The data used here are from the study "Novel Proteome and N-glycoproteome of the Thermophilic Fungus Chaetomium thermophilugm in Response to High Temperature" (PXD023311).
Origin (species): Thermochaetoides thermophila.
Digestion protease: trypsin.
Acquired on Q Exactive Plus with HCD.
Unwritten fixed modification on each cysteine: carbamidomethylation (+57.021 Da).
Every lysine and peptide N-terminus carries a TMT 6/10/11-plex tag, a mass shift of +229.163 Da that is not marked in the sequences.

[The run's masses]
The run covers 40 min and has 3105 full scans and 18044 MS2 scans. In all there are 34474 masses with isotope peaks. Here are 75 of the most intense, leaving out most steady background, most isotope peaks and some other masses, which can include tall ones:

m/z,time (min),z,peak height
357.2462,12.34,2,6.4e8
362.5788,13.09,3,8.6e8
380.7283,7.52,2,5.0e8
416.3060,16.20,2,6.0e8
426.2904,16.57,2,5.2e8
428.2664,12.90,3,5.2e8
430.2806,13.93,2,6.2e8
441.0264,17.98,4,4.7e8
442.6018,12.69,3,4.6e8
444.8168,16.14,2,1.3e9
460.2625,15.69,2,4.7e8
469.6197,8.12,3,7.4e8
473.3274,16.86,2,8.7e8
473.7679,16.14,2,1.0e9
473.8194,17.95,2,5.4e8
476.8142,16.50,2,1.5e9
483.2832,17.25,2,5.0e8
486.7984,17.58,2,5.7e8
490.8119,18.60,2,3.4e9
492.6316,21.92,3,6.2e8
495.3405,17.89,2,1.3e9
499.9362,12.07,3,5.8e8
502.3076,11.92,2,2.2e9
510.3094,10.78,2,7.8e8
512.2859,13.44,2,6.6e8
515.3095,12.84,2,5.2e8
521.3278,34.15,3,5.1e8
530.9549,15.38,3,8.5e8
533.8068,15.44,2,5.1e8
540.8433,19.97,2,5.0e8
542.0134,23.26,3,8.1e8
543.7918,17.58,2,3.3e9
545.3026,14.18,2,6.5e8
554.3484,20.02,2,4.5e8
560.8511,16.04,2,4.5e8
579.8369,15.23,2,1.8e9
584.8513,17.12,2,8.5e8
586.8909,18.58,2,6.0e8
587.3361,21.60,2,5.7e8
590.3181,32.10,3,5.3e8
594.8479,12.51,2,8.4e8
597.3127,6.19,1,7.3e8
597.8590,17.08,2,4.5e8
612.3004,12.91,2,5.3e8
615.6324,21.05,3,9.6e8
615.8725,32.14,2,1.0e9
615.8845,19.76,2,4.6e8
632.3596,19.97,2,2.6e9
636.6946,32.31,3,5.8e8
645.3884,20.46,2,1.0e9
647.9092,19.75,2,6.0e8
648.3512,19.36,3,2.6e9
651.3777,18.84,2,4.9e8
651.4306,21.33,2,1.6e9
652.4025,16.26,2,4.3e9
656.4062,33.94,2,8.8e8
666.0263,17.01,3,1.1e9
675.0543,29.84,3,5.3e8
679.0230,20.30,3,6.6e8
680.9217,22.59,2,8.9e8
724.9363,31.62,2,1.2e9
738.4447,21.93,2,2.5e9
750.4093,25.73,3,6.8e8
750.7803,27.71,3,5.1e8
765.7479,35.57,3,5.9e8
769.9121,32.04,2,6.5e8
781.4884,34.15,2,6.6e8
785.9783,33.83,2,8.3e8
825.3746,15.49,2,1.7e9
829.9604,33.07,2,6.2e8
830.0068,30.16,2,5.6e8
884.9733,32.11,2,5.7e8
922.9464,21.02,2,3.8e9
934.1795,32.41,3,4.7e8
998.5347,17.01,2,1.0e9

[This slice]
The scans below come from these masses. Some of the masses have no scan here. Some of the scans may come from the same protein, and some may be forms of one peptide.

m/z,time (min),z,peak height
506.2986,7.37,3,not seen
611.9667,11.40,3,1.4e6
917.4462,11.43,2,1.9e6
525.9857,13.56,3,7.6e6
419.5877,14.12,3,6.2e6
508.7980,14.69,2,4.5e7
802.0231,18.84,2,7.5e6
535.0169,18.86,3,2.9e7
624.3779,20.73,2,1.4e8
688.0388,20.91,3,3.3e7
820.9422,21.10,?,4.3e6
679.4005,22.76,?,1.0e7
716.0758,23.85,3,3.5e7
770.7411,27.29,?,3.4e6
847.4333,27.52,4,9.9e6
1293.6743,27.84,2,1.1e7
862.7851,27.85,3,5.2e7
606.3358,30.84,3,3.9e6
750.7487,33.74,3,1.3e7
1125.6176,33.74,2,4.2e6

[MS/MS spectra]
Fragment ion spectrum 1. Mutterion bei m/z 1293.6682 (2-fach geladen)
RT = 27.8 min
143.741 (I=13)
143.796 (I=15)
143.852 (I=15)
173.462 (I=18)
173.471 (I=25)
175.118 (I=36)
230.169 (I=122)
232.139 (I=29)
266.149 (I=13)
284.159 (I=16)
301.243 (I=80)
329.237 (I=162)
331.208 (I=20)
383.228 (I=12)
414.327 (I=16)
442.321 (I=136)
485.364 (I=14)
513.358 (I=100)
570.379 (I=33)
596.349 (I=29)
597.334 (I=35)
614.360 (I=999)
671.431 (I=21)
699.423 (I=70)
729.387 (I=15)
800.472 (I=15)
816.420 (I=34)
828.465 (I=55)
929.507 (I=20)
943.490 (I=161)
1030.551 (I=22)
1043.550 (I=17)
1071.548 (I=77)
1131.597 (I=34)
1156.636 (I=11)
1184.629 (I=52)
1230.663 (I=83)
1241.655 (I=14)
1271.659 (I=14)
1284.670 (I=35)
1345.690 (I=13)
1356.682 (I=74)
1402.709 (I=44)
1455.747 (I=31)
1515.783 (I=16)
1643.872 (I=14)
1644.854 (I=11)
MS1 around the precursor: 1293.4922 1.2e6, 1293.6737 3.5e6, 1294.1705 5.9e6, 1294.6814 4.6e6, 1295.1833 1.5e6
Proposed peptide: VLAGEEDQLGDVTTLSDPSVVGR
Assignment confidence: almost certain, 99%
Lower-ranked matches: none
Protein: Acetyl-coenzyme A synthetase (CTHT_0004420, G0RZW2, Chaetomium thermophilum)
Fragment ions:
  175.118 y_1
  230.169 whole tag
  232.139 y_2
  266.149 internal PSV-H2O
  284.159 internal PSV
  301.243 a_1
  329.237 b_1
  331.208 y_3
  383.228 internal PSVV
  414.327 a_2
  442.321 b_2
  485.364 a_3
  513.358 b_3
  570.379 b_4
  596.349 y_6-H2O
  597.334 y_6-NH3
  614.360 y_6
  671.431 a_5
  699.423 b_5
  729.387 y_7
  800.472 a_6
  816.420 y_8
  828.465 b_6
  929.507 y_9
  943.490 b_7
  1030.551 y_10
  1043.550 a_8
  1071.548 b_8
  1131.597 y_11
  1156.636 a_9
  1184.629 b_9
  1230.663 y_12
  1241.655 b_10
  1284.670 parent-H2O++
  1345.690 y_13
  1356.682 b_11
  1402.709 y_14
  1455.747 b_12
  1515.783 y_15

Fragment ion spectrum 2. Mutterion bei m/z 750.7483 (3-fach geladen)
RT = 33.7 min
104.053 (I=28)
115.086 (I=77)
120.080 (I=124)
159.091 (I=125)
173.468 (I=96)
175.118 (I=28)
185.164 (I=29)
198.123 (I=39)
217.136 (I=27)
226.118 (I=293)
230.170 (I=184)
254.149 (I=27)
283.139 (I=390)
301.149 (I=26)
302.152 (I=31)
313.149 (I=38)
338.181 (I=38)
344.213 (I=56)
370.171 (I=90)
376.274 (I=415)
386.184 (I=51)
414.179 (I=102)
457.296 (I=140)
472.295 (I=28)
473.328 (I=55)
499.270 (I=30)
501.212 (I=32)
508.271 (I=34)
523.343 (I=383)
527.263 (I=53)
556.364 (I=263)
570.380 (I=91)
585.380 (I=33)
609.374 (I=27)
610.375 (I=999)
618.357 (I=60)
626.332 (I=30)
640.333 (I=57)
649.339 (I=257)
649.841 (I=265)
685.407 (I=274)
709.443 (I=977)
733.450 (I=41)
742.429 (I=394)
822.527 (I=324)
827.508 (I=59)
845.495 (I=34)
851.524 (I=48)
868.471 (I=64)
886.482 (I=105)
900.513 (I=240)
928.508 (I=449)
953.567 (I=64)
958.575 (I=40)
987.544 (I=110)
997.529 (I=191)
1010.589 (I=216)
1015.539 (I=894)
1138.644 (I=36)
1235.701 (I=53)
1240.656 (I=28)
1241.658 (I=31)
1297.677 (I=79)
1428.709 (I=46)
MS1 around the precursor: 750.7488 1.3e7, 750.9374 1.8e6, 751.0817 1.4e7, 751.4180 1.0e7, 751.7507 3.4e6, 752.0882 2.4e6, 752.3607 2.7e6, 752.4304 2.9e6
Proposed peptide: NLVEGWSPQGMIVSFK
Assignment confidence: almost certain, 99%
Lower-ranked matches: none
Protein: Phosphopantothenate-cysteine ligase-like protein (CTHT_0012610, G0S176, Chaetomium thermophilum)
Fragment ions:
  104.053 imm. M
  120.080 imm. F
  159.091 imm. W
  198.123 internal PQ-CO
  226.118 internal PQ
  230.170 whole tag
  283.139 internal PQG
  302.152 internal GMI
  313.149 internal SPQ
  344.213 b_1
  370.171 internal SPQG
  376.274 y_1
  414.179 internal PQGM
  457.296 b_2
  523.343 y_2
  527.263 internal PQGMI
  556.364 b_3
  610.375 y_3
  618.357 y_9++
  626.332 internal PQGMIV
  685.407 b_4
  709.443 y_4
  742.429 b_5
  822.527 y_5
  900.513 a_6
  928.508 b_6
  953.567 y_6
  987.544 a_7
  997.529 b_7-H2O
  1010.589 y_7
  1015.539 b_7
  1138.644 y_8
  1235.701 y_9
  1240.656 b_9
  1241.658 b_9 isotope
  1297.677 b_10
  1428.709 b_11

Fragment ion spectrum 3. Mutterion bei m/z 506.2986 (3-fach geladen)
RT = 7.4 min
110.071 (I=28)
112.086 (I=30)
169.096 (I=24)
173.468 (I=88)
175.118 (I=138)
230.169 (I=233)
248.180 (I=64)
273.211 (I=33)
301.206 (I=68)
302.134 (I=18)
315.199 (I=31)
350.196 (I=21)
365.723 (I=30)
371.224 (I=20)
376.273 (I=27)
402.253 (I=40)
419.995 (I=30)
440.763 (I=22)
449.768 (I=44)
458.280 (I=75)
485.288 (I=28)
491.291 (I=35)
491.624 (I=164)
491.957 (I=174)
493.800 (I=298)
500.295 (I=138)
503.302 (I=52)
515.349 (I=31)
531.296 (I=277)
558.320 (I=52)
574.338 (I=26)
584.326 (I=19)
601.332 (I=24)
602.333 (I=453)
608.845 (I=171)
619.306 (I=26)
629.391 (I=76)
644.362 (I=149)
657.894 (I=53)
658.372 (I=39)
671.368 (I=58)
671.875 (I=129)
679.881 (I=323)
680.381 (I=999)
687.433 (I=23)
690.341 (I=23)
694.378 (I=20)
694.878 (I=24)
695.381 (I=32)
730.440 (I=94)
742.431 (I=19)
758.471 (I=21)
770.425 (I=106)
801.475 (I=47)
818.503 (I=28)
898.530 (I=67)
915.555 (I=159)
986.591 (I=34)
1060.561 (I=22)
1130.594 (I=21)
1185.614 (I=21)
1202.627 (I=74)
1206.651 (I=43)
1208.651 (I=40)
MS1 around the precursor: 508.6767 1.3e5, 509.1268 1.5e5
Proposed peptide: ATEAPATNKR
Assignment confidence: almost certain, 99%
Lower-ranked matches: none
Protein: Nucleoporin NUP152 (NUP152, G0SDP9, Chaetomium thermophilum)
Fragment ions:
  112.086 imm. R-NH3
  169.096 internal AP
  175.118 y_1
  230.169 whole tag
  273.211 a_1
  301.206 b_1
  302.134 internal TEA
  315.199 y_3-NH3++
  365.723 y_4-NH3++
  402.253 b_2
  449.768 y_6-NH3++
  458.280 y_6++
  485.288 y_7-NH3++
  493.800 y_7++
  500.295 parent-H2O+++
  503.302 a_3
  515.349 y_2-NH3
  531.296 b_3
  558.320 y_8++
  574.338 a_4
  584.326 b_4-H2O
  602.333 b_4
  608.845 y_9++
  629.391 y_3-NH3
  730.440 y_4-NH3
  742.431 a_6
  770.425 b_6
  801.475 y_5-NH3
  818.503 y_5
  898.530 y_6-NH3
  915.555 y_6
  986.591 y_7

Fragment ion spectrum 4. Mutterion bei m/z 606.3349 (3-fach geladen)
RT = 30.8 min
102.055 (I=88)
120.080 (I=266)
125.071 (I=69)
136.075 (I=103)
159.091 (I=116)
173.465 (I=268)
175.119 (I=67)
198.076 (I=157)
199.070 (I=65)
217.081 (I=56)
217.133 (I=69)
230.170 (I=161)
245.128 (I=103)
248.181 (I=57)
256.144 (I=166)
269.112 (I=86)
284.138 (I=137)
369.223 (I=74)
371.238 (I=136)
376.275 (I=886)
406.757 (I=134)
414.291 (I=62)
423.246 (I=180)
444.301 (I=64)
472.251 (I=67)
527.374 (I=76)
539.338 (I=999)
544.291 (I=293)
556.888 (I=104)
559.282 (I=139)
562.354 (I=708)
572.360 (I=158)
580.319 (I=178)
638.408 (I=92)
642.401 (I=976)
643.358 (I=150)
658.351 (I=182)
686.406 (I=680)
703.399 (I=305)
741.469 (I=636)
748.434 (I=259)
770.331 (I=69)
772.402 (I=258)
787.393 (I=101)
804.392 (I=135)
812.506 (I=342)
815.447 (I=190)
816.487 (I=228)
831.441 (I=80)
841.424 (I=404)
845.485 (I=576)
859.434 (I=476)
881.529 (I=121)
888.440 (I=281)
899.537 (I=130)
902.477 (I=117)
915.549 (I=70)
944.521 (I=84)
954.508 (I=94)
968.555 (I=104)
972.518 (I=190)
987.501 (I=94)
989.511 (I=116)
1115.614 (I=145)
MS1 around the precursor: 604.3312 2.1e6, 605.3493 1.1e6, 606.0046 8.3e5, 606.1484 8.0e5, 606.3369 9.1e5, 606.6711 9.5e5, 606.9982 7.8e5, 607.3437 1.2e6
Proposed peptide: AQDVESLPWWK
Assignment confidence: almost certain, 99%
Lower-ranked matches: none
Protein: Amino acid permease-like protein (CTHT_0037430, G0S7Y3, Chaetomium thermophilum)
Fragment ions:
  102.055 imm. E
  159.091 imm. W
  230.170 whole tag
  376.275 y_1
  423.246 y_4++
  544.291 b_3
  562.354 y_2
  643.358 b_4
  748.434 y_3
  772.402 b_5
  831.441 a_6
  841.424 b_6-H2O
  845.485 y_4
  859.434 b_6
  944.521 a_7
  954.508 b_7-H2O
  972.518 b_7

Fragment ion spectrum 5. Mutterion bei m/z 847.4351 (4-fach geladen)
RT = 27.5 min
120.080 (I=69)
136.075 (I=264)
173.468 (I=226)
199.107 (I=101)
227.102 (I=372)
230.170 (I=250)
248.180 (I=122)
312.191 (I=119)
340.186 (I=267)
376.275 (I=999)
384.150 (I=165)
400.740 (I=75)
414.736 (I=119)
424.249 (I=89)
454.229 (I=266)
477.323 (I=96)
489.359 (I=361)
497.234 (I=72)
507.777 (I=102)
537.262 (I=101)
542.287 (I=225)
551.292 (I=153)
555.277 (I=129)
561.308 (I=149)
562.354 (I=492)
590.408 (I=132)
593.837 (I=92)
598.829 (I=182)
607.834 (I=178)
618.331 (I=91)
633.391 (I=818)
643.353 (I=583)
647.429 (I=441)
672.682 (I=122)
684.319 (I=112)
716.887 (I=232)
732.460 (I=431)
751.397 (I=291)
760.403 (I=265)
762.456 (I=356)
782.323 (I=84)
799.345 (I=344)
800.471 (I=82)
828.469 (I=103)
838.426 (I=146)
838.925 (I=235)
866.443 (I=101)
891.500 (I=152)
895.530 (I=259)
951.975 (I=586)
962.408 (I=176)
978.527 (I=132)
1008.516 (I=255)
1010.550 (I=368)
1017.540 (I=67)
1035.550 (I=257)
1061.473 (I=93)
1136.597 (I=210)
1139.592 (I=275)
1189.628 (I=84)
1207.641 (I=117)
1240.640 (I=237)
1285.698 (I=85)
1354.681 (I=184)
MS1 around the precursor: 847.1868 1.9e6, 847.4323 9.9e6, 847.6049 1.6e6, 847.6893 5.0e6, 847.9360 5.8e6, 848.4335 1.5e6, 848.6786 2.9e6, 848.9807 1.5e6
Proposed peptide: GHHGPIWSIAFSPDGNLYATGSEDGTIK as its M+1 isotope
Assignment confidence: almost certain, 99%
Lower-ranked matches: none
Protein: Serine-threonine kinase receptor-associated protein (CTHT_0004040, G0RZS7, Chaetomium thermophilum)
Fragment ions:
  120.080 imm. F
  136.075 imm. Y
  230.170 whole tag
  376.275 y_1
  384.150 internal PDGN
  414.736 b_6++
  424.249 b_2
  489.359 y_2
  497.234 internal PDGNL
  507.777 b_7++
  542.287 b_8-H2O++
  551.292 b_8++
  561.308 b_3
  590.408 y_3
  598.829 b_9-H2O++
  607.834 b_9++
  618.331 b_4
  643.353 b_10++
  647.429 y_4
  672.682 b_17+++
  716.887 b_11++
  751.397 b_12-H2O++
  760.403 b_12++
  762.456 y_5
  800.471 a_6
  828.469 b_6
  866.443 b_14++
  891.500 y_6
  951.975 b_16++
  978.527 y_7
  1008.516 b_17++
  1017.540 y_8-H2O
  1035.550 y_8
  1136.597 y_9
  1189.628 y_10-H2O
  1207.641 y_10
  1285.698 b_10

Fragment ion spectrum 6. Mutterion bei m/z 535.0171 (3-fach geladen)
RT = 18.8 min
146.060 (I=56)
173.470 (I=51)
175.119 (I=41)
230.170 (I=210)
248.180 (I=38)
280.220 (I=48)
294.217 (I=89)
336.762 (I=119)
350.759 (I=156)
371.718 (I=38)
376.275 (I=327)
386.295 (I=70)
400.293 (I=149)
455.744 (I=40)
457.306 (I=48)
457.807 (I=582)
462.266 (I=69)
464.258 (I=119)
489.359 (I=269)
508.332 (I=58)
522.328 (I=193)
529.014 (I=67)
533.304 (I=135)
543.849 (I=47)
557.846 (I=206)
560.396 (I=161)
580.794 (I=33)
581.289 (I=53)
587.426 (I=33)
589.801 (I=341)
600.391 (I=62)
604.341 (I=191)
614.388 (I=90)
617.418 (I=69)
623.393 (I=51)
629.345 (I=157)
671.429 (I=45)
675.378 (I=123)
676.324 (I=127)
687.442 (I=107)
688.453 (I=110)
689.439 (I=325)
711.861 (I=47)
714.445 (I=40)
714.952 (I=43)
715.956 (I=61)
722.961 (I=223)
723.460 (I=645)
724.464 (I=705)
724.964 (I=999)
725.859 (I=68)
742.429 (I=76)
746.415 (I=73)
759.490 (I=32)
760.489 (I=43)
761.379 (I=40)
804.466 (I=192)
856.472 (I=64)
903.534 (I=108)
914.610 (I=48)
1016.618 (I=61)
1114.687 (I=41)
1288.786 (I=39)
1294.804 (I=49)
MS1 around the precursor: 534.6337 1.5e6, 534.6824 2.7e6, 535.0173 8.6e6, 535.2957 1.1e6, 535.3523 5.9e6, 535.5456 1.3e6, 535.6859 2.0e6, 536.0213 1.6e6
Proposed peptide: KIVDEALK
Assignment confidence: almost certain, 99%
Lower-ranked matches: none
Protein: Acetyl-coenzyme A synthetase (CTHT_0004420, G0RZW2, Chaetomium thermophilum)
Fragment ions:
  230.170 whole tag
  294.217 b_1++
  350.759 b_2++
  376.275 y_1
  400.293 b_3++
  457.807 b_4++
  489.359 y_2
  522.328 b_5++
  529.014 parent-H2O+++
  557.846 b_6++
  560.396 y_3
  587.426 b_1
  614.388 b_7++
  671.429 y_4-H2O
  689.439 y_4
  804.466 y_5
  903.534 y_6
  914.610 b_4
  1016.618 y_7
  1114.687 b_6

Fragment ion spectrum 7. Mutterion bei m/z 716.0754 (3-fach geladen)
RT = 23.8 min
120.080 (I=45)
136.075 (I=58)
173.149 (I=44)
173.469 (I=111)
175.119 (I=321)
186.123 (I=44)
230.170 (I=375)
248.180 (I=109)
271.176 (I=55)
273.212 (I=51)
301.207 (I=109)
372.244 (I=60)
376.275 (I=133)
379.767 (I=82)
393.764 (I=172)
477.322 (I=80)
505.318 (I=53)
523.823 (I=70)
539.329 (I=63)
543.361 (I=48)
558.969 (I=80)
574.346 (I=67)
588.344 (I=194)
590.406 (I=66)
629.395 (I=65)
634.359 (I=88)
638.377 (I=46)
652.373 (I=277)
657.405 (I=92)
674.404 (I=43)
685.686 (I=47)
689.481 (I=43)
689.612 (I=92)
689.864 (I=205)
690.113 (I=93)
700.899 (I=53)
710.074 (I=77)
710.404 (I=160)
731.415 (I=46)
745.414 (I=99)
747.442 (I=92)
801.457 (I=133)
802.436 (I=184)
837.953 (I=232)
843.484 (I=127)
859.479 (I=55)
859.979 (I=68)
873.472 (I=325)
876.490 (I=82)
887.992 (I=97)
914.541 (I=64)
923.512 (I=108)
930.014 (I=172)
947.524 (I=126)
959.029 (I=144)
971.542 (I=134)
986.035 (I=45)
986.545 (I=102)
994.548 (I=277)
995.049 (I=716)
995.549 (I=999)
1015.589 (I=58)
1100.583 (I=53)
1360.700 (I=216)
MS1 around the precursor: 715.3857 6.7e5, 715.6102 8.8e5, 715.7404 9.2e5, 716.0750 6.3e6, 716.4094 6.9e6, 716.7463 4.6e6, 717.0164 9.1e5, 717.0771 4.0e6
Proposed peptide: AAGKPYEQWNAALLR
Assignment confidence: almost certain, 99%
Lower-ranked matches: none
Protein: UDP-glucose 4-epimerase (CTHT_0037640, G0S804, Chaetomium thermophilum)
Fragment ions:
  136.075 imm. Y
  175.119 y_1
  230.170 whole tag
  271.176 y_2-NH3
  273.212 a_1
  301.207 b_1
  372.244 b_2
  393.764 b_4++
  523.823 b_6++
  543.361 y_5
  588.344 b_7++
  652.373 b_8++
  657.405 y_6
  710.074 parent-H2O+++
  710.404 parent-NH3+++
  745.414 b_9++
  802.436 b_10++
  837.953 b_11++
  843.484 y_7
  859.479 y_12++
  859.979 y_12++ isotope
  873.472 b_12++
  887.992 y_13++
  923.512 y_14++
  930.014 b_13++
  971.542 y_8
  1100.583 y_9
  1360.700 y_11

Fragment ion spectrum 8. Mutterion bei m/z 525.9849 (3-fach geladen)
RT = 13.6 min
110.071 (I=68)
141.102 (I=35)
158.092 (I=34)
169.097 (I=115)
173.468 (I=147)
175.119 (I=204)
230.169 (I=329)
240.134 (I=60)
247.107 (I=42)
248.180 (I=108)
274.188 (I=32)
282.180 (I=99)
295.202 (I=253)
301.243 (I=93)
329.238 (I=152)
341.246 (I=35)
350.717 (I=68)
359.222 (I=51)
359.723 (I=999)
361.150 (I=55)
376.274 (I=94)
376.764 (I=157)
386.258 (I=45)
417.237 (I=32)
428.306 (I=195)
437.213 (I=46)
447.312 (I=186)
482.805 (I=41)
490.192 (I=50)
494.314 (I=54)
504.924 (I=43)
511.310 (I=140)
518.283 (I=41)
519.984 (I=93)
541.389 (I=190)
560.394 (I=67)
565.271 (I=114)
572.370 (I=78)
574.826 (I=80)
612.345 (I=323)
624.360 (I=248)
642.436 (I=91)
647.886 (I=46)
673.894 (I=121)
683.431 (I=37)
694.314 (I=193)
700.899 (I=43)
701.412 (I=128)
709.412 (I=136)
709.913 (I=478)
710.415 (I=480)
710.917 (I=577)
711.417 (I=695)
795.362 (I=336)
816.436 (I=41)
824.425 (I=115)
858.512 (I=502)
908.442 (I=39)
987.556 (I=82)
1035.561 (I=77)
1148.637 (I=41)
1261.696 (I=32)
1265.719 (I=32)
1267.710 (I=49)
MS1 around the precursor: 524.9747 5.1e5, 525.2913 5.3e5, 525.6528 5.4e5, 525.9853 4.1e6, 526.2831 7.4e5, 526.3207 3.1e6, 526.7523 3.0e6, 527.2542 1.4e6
Proposed peptide: VVITTDEGKR
Assignment confidence: almost certain, 99%
Lower-ranked matches: none
Protein: Acetyl-coenzyme A synthetase (CTHT_0004420, G0RZW2, Chaetomium thermophilum)
Fragment ions:
  158.092 y_1-NH3
  175.119 y_1
  230.169 whole tag
  295.202 y_3++
  301.243 a_1
  329.238 b_1
  350.717 y_4-H2O++
  359.723 y_4++
  417.237 y_5++
  428.306 b_2
  518.283 y_7++
  519.984 parent-H2O+++
  541.389 b_3
  572.370 y_3-NH3
  574.826 y_8++
  624.360 y_9++
  642.436 b_4
  701.412 b_9++
  816.436 y_5-NH3
  858.512 b_6
  987.556 b_7
  1035.561 y_7
  1148.637 y_8

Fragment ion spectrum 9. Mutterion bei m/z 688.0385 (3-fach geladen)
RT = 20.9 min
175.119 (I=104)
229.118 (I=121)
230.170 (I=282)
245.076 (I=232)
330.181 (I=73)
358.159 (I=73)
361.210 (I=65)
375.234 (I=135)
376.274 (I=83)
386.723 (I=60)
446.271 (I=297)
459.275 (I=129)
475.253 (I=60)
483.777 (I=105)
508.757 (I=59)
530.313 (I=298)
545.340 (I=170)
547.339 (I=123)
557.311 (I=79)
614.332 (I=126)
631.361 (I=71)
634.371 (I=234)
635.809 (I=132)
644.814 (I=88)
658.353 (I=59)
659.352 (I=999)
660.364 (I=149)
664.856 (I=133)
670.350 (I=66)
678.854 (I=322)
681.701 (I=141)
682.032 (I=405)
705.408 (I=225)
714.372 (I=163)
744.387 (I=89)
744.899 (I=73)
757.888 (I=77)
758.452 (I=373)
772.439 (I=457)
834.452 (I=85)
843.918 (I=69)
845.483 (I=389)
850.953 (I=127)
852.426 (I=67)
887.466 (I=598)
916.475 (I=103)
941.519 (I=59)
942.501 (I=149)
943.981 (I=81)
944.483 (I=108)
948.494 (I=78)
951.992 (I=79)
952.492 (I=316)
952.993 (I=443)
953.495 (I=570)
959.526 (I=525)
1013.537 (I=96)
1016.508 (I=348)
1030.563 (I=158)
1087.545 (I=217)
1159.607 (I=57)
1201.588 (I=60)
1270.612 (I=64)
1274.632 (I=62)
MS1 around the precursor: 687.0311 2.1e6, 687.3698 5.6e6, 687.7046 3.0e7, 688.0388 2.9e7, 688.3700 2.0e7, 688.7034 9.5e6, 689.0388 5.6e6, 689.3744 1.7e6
Proposed peptide: MIEQVITDQ[Deamidated]IEAQRR as its M+2 isotope
Assignment confidence: highly likely, 85%
Lower-ranked matches: none
Protein: UDP-glucose 4-epimerase (CTHT_0037640, G0S804, Chaetomium thermophilum)
Fragment ions:
  175.119 y_1
  230.170 whole tag
  330.181 y_5++
  358.159 internal DQ[Deamidated]I
  361.210 b_1
  386.723 y_6++
  459.275 y_3
  508.757 y_8++
  530.313 y_4
  659.352 y_5
  714.372 b_4-NH3
  772.439 y_6
  1016.508 y_8
  1159.607 b_8

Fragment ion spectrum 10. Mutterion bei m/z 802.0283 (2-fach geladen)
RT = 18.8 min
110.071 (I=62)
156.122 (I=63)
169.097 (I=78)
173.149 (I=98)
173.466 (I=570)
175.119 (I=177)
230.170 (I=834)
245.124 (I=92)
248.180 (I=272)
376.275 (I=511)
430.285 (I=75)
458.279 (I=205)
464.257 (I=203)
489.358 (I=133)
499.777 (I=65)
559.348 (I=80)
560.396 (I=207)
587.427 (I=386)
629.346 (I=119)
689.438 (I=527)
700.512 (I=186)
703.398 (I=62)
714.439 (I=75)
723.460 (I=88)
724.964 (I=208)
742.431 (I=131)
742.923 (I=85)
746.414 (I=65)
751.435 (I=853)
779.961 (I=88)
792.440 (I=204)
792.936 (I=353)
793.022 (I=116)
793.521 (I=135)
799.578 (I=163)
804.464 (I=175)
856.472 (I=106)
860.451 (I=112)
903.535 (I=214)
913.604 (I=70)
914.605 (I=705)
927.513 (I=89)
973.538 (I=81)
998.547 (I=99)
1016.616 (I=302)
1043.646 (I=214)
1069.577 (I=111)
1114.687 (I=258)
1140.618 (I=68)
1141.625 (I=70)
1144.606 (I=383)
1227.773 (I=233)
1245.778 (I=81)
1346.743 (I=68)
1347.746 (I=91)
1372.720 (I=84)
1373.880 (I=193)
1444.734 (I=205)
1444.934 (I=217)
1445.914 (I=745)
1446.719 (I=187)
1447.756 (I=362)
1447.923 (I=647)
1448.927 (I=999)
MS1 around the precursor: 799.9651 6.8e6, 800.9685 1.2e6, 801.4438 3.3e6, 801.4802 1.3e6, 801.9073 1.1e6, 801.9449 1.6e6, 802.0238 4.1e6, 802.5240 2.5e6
Same neutral mass as scan 6, in a different charge state and at about the same time. The peaks in common include scan 6's b_6, y_1, y_2, y_3, y_4, y_5, y_6 and y_7.
Proposed peptide: KIVDEALK
Assignment confidence: highly likely, 90%
Lower-ranked matches: none
Protein: Acetyl-coenzyme A synthetase (CTHT_0004420, G0RZW2, Chaetomium thermophilum)
Fragment ions:
  230.170 whole tag
  376.275 y_1
  489.358 y_2
  560.396 y_3
  587.427 b_1
  689.438 y_4
  700.512 b_2
  793.022 parent-H2O++
  793.521 parent-H2O++ isotope
  799.578 b_3
  804.464 y_5
  903.535 y_6
  914.605 b_4
  1016.616 y_7
  1043.646 b_5
  1114.687 b_6
  1227.773 b_7

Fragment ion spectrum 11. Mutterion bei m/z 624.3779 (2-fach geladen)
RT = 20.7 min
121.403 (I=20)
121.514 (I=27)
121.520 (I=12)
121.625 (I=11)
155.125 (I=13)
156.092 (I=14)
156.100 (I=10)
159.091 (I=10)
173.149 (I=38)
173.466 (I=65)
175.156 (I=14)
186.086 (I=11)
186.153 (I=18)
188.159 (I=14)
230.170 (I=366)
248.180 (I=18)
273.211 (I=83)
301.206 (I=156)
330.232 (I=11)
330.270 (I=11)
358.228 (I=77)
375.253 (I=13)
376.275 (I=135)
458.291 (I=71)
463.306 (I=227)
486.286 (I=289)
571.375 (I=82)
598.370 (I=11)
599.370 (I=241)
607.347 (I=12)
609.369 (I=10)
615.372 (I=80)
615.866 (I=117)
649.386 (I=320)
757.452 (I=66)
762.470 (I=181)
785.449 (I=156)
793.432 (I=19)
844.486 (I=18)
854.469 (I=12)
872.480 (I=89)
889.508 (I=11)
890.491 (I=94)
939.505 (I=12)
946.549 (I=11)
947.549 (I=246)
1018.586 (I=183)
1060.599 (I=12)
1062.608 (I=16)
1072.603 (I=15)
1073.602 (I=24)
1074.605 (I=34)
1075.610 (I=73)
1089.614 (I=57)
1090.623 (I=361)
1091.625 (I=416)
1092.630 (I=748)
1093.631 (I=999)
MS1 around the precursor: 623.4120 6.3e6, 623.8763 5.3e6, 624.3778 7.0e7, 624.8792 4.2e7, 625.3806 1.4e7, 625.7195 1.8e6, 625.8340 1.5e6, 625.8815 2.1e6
Proposed peptide: AGQLWSK
Assignment confidence: almost certain, 99%
Lower-ranked matches: none
Protein: Dolichyl-diphosphooligosaccharide--protein glycosyltransferase subunit STT3 (CTHT_0009650, G0S0D7, Chaetomium thermophilum)
Fragment ions:
  159.091 imm. W
  230.170 whole tag
  273.211 a_1
  301.206 b_1
  330.232 a_2
  358.228 b_2
  376.275 y_1
  458.291 a_3
  463.306 y_2
  486.286 b_3
  571.375 a_4
  599.370 b_4
  615.372 parent-H2O++
  615.866 parent-NH3++
  649.386 y_3
  757.452 a_5
  762.470 y_4
  785.449 b_5
  844.486 a_6
  854.469 b_6-H2O
  872.480 b_6
  947.549 y_6

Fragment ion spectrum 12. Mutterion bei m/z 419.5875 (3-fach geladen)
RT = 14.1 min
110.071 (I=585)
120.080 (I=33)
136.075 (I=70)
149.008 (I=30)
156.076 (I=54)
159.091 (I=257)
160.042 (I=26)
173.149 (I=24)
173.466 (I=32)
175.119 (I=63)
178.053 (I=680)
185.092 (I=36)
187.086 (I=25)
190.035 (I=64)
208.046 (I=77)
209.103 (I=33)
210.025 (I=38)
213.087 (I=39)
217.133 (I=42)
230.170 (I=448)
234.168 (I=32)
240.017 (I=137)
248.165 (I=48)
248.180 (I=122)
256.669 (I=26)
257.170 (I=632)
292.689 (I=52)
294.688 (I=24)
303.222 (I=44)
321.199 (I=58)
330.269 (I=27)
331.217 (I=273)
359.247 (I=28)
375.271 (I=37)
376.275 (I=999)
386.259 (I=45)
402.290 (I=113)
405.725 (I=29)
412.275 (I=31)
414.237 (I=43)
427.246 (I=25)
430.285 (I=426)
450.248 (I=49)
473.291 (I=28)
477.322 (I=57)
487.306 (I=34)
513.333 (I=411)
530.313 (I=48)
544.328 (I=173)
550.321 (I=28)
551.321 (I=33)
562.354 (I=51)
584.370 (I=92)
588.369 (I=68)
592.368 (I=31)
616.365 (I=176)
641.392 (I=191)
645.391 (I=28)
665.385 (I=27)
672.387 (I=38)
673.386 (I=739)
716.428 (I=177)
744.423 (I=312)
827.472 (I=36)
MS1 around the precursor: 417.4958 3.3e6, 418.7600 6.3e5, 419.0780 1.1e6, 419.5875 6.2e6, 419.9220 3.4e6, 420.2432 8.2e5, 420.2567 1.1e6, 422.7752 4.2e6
Proposed peptide: TVWGAHK
Assignment confidence: almost certain, 99%
Lower-ranked matches: none
Protein: Acetyl-coenzyme A synthetase (CTHT_0004420, G0RZW2, Chaetomium thermophilum)
Fragment ions:
  110.071 imm. H
  159.091 imm. W
  209.103 internal AH
  230.170 whole tag
  257.170 y_2++
  292.689 y_3++
  303.222 a_1
  321.199 y_4++
  331.217 b_1
  359.247 y_1-NH3
  376.275 y_1
  402.290 a_2
  405.725 y_5-NH3++
  412.275 b_2-H2O
  414.237 y_5++
  430.285 b_2
  513.333 y_2
  584.370 y_3
  588.369 a_3
  616.365 b_3
  641.392 y_4
  645.391 a_4
  673.386 b_4
  716.428 a_5
  744.423 b_5
  827.472 y_5

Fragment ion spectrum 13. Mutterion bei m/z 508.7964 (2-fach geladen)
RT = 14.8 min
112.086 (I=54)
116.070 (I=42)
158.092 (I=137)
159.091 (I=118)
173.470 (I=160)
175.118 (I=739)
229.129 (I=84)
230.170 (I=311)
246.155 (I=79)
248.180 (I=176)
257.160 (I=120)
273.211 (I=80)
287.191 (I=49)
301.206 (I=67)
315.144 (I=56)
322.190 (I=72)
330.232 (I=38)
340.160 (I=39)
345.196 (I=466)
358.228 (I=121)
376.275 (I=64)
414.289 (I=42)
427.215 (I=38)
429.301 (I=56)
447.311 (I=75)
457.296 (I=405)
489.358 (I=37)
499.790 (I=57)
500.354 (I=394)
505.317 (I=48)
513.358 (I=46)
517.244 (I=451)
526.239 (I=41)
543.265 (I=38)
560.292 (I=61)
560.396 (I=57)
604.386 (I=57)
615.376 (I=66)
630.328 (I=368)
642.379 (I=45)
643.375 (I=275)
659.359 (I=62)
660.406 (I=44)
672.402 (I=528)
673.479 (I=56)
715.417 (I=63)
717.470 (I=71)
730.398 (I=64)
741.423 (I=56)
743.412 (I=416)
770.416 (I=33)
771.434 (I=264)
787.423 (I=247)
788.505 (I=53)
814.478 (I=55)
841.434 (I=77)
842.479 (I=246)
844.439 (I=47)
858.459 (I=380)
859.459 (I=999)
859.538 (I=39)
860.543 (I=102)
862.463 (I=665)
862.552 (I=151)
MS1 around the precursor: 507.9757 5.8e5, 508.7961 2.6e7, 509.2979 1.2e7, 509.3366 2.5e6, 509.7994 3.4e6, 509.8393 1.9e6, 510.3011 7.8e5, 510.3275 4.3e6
Proposed peptide: GAVWQAR
Assignment confidence: almost certain, 99%
Lower-ranked matches: none
Protein: Serine-threonine kinase receptor-associated protein (CTHT_0004040, G0RZS7, Chaetomium thermophilum)
Fragment ions:
  112.086 imm. R-NH3
  158.092 y_1-NH3
  159.091 imm. W
  175.118 y_1
  229.129 y_2-NH3
  230.170 whole tag
  246.155 y_2
  287.191 b_1
  330.232 a_2
  358.228 b_2
  429.301 a_3
  457.296 b_3
  499.790 parent-H2O++
  543.265 y_4-NH3
  560.292 y_4
  615.376 a_4
  643.375 b_4
  659.359 y_5
  730.398 y_6
  771.434 b_5

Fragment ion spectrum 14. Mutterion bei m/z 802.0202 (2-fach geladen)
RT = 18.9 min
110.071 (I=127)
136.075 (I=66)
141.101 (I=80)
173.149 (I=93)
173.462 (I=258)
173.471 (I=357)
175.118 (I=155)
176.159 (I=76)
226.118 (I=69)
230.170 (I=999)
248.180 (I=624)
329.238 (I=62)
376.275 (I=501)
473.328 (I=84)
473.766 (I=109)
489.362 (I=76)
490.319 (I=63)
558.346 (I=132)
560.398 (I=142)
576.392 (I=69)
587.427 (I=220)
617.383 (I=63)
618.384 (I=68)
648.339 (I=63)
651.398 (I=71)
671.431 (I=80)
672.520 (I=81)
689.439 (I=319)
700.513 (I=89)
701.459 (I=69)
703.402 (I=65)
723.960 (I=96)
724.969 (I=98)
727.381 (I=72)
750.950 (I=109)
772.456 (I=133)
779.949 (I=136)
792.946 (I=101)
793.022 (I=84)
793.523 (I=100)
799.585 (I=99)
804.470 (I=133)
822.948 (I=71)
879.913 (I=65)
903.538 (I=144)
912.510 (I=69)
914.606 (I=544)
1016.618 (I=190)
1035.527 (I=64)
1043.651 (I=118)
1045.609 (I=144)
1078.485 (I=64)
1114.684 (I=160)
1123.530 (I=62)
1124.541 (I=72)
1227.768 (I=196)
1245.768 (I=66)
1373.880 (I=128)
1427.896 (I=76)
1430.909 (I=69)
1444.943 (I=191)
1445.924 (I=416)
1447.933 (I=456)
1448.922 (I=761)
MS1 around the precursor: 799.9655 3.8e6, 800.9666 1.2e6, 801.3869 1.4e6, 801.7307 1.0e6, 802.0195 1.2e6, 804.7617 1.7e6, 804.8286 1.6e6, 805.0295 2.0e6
Same neutral mass as scan 6, at another charge and at about the same time. Shared peaks include scan 6's b_6, y_1, y_2, y_3, y_4, y_5, y_6 and y_7.
Proposed peptide: KIVDEALK
Assignment confidence: almost certain, 99%
Lower-ranked matches: none
Protein: Acetyl-coenzyme A synthetase (CTHT_0004420, G0RZW2, Chaetomium thermophilum)
Fragment ions:
  230.170 whole tag
  376.275 y_1
  489.362 y_2
  560.398 y_3
  587.427 b_1
  671.431 y_4-H2O
  672.520 a_2
  689.439 y_4
  700.513 b_2
  793.022 parent-H2O++
  793.523 parent-NH3++
  799.585 b_3
  804.470 y_5
  903.538 y_6
  914.606 b_4
  1016.618 y_7
  1043.651 b_5
  1114.684 b_6
  1227.768 b_7

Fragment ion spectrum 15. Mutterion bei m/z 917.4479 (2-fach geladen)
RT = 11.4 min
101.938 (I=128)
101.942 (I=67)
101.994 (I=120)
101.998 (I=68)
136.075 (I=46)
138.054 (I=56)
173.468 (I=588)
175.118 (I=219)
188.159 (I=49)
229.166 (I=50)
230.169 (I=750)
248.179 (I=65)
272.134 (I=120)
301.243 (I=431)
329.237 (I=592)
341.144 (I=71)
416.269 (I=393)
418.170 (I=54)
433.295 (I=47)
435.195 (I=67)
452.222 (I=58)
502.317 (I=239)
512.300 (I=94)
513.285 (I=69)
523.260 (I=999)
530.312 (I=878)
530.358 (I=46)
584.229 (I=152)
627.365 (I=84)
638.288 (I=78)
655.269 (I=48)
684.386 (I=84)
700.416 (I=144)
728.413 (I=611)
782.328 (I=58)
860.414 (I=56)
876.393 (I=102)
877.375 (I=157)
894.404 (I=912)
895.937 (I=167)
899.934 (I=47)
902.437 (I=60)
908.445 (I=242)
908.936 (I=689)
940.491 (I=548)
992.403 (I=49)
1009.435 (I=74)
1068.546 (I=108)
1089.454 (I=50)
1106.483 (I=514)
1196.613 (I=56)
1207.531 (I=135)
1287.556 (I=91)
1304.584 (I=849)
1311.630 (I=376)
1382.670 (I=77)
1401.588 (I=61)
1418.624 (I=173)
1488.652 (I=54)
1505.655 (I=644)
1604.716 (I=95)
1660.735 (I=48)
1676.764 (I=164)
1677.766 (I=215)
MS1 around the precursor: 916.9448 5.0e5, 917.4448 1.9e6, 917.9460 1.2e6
Proposed peptide: VSNPTPDQQDAYNR
Assignment confidence: almost certain, 99%
Lower-ranked matches: none
Protein: Ricin B lectin (CTHT_0064180, G0SEL6, Chaetomium thermophilum)
Fragment ions:
  136.075 imm. Y
  175.118 y_1
  230.169 whole tag
  272.134 y_2-NH3
  301.243 a_1
  329.237 b_1
  341.144 internal PDQ
  416.269 b_2
  435.195 y_3-NH3
  452.222 y_3
  502.317 a_3
  512.300 b_3-H2O
  513.285 b_3-NH3
  523.260 y_4
  530.312 b_3
  584.229 internal PDQQD
  627.365 b_4
  638.288 y_5
  655.269 internal PDQQDA
  700.416 a_5
  728.413 b_5
  876.393 y_7-H2O
  877.375 y_7-NH3
  894.404 y_7
  908.445 parent-H2O++
  908.936 parent-NH3++
  940.491 b_7
  992.403 y_8-NH3
  1009.435 y_8
  1068.546 b_8
  1089.454 y_9-NH3
  1106.483 y_9
  1196.613 b_9
  1207.531 y_10
  1287.556 y_11-NH3
  1304.584 y_11
  1311.630 b_10
  1382.670 b_11
  1401.588 y_12-NH3
  1418.624 y_12
  1505.655 y_13

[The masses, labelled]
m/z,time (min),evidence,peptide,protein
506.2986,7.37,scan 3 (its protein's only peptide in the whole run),ATEAPATNKR,NUP152 (rests on one peptide)
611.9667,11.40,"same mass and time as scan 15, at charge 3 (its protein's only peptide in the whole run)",VSNPTPDQQDAYNR,Ricin B lectin (G0SEL6) (rests on one peptide)
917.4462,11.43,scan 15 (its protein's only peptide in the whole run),VSNPTPDQQDAYNR,Ricin B lectin (G0SEL6) (rests on one peptide)
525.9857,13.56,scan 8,VVITTDEGKR,Acetyl-coenzyme A synthetase (G0RZW2)
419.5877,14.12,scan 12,TVWGAHK,Acetyl-coenzyme A synthetase (G0RZW2)
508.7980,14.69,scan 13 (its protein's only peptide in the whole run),GAVWQAR,Serine-threonine kinase receptor-associated protein (G0RZS7) (rests on one peptide)
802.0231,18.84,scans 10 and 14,KIVDEALK,Acetyl-coenzyme A synthetase (G0RZW2)
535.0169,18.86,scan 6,KIVDEALK,Acetyl-coenzyme A synthetase (G0RZW2)
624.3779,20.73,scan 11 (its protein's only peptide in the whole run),AGQLWSK,Dolichyl-diphosphooligosaccharide--protein glycosyltransferase subunit STT3 (G0S0D7) (rests on one peptide)
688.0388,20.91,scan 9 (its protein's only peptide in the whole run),MIEQVITDQ[Deamidated]IEAQRR as its M+2 isotope,UDP-glucose 4-epimerase (G0S804) (rests on one peptide)
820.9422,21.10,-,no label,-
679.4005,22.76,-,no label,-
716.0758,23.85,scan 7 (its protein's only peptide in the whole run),AAGKPYEQWNAALLR,UDP-glucose 4-epimerase (G0S804) (rests on one peptide)
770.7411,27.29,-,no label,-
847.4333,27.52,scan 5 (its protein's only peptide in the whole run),GHHGPIWSIAFSPDGNLYATGSEDGTIK as its M+1 isotope,Serine-threonine kinase receptor-associated protein (G0RZS7) (rests on one peptide)
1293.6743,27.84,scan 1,VLAGEEDQLGDVTTLSDPSVVGR,Acetyl-coenzyme A synthetase (G0RZW2)
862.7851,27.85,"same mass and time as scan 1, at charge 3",VLAGEEDQLGDVTTLSDPSVVGR,Acetyl-coenzyme A synthetase (G0RZW2)
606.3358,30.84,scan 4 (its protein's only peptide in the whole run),AQDVESLPWWK,Amino acid permease-like protein (G0S7Y3) (rests on one peptide)
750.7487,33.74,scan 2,NLVEGWSPQGMIVSFK,Phosphopantothenate-cysteine ligase-like protein (G0S176)
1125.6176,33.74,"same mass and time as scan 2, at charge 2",NLVEGWSPQGMIVSFK,Phosphopantothenate-cysteine ligase-like protein (G0S176)

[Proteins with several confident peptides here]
- Scans 1, 6, 8, 10, 12 and 14: 4 peptides of Acetyl-coenzyme A synthetase (CTHT_0004420, G0RZW2, Chaetomium thermophilum). These scans cover residues 565-574, 583-590, 859-865 and 1001-1023 of its 1034 residues.
- Scans 5 and 13: 2 peptides of Serine-threonine kinase receptor-associated protein (CTHT_0004040, G0RZS7, Chaetomium thermophilum). These scans cover residues 65-71 and 305-332 of its 354 residues.
- Scans 7 and 9: 2 peptides of UDP-glucose 4-epimerase (CTHT_0037640, G0S804, Chaetomium thermophilum). These scans cover residues 164-178 and 182-196 of its 375 residues.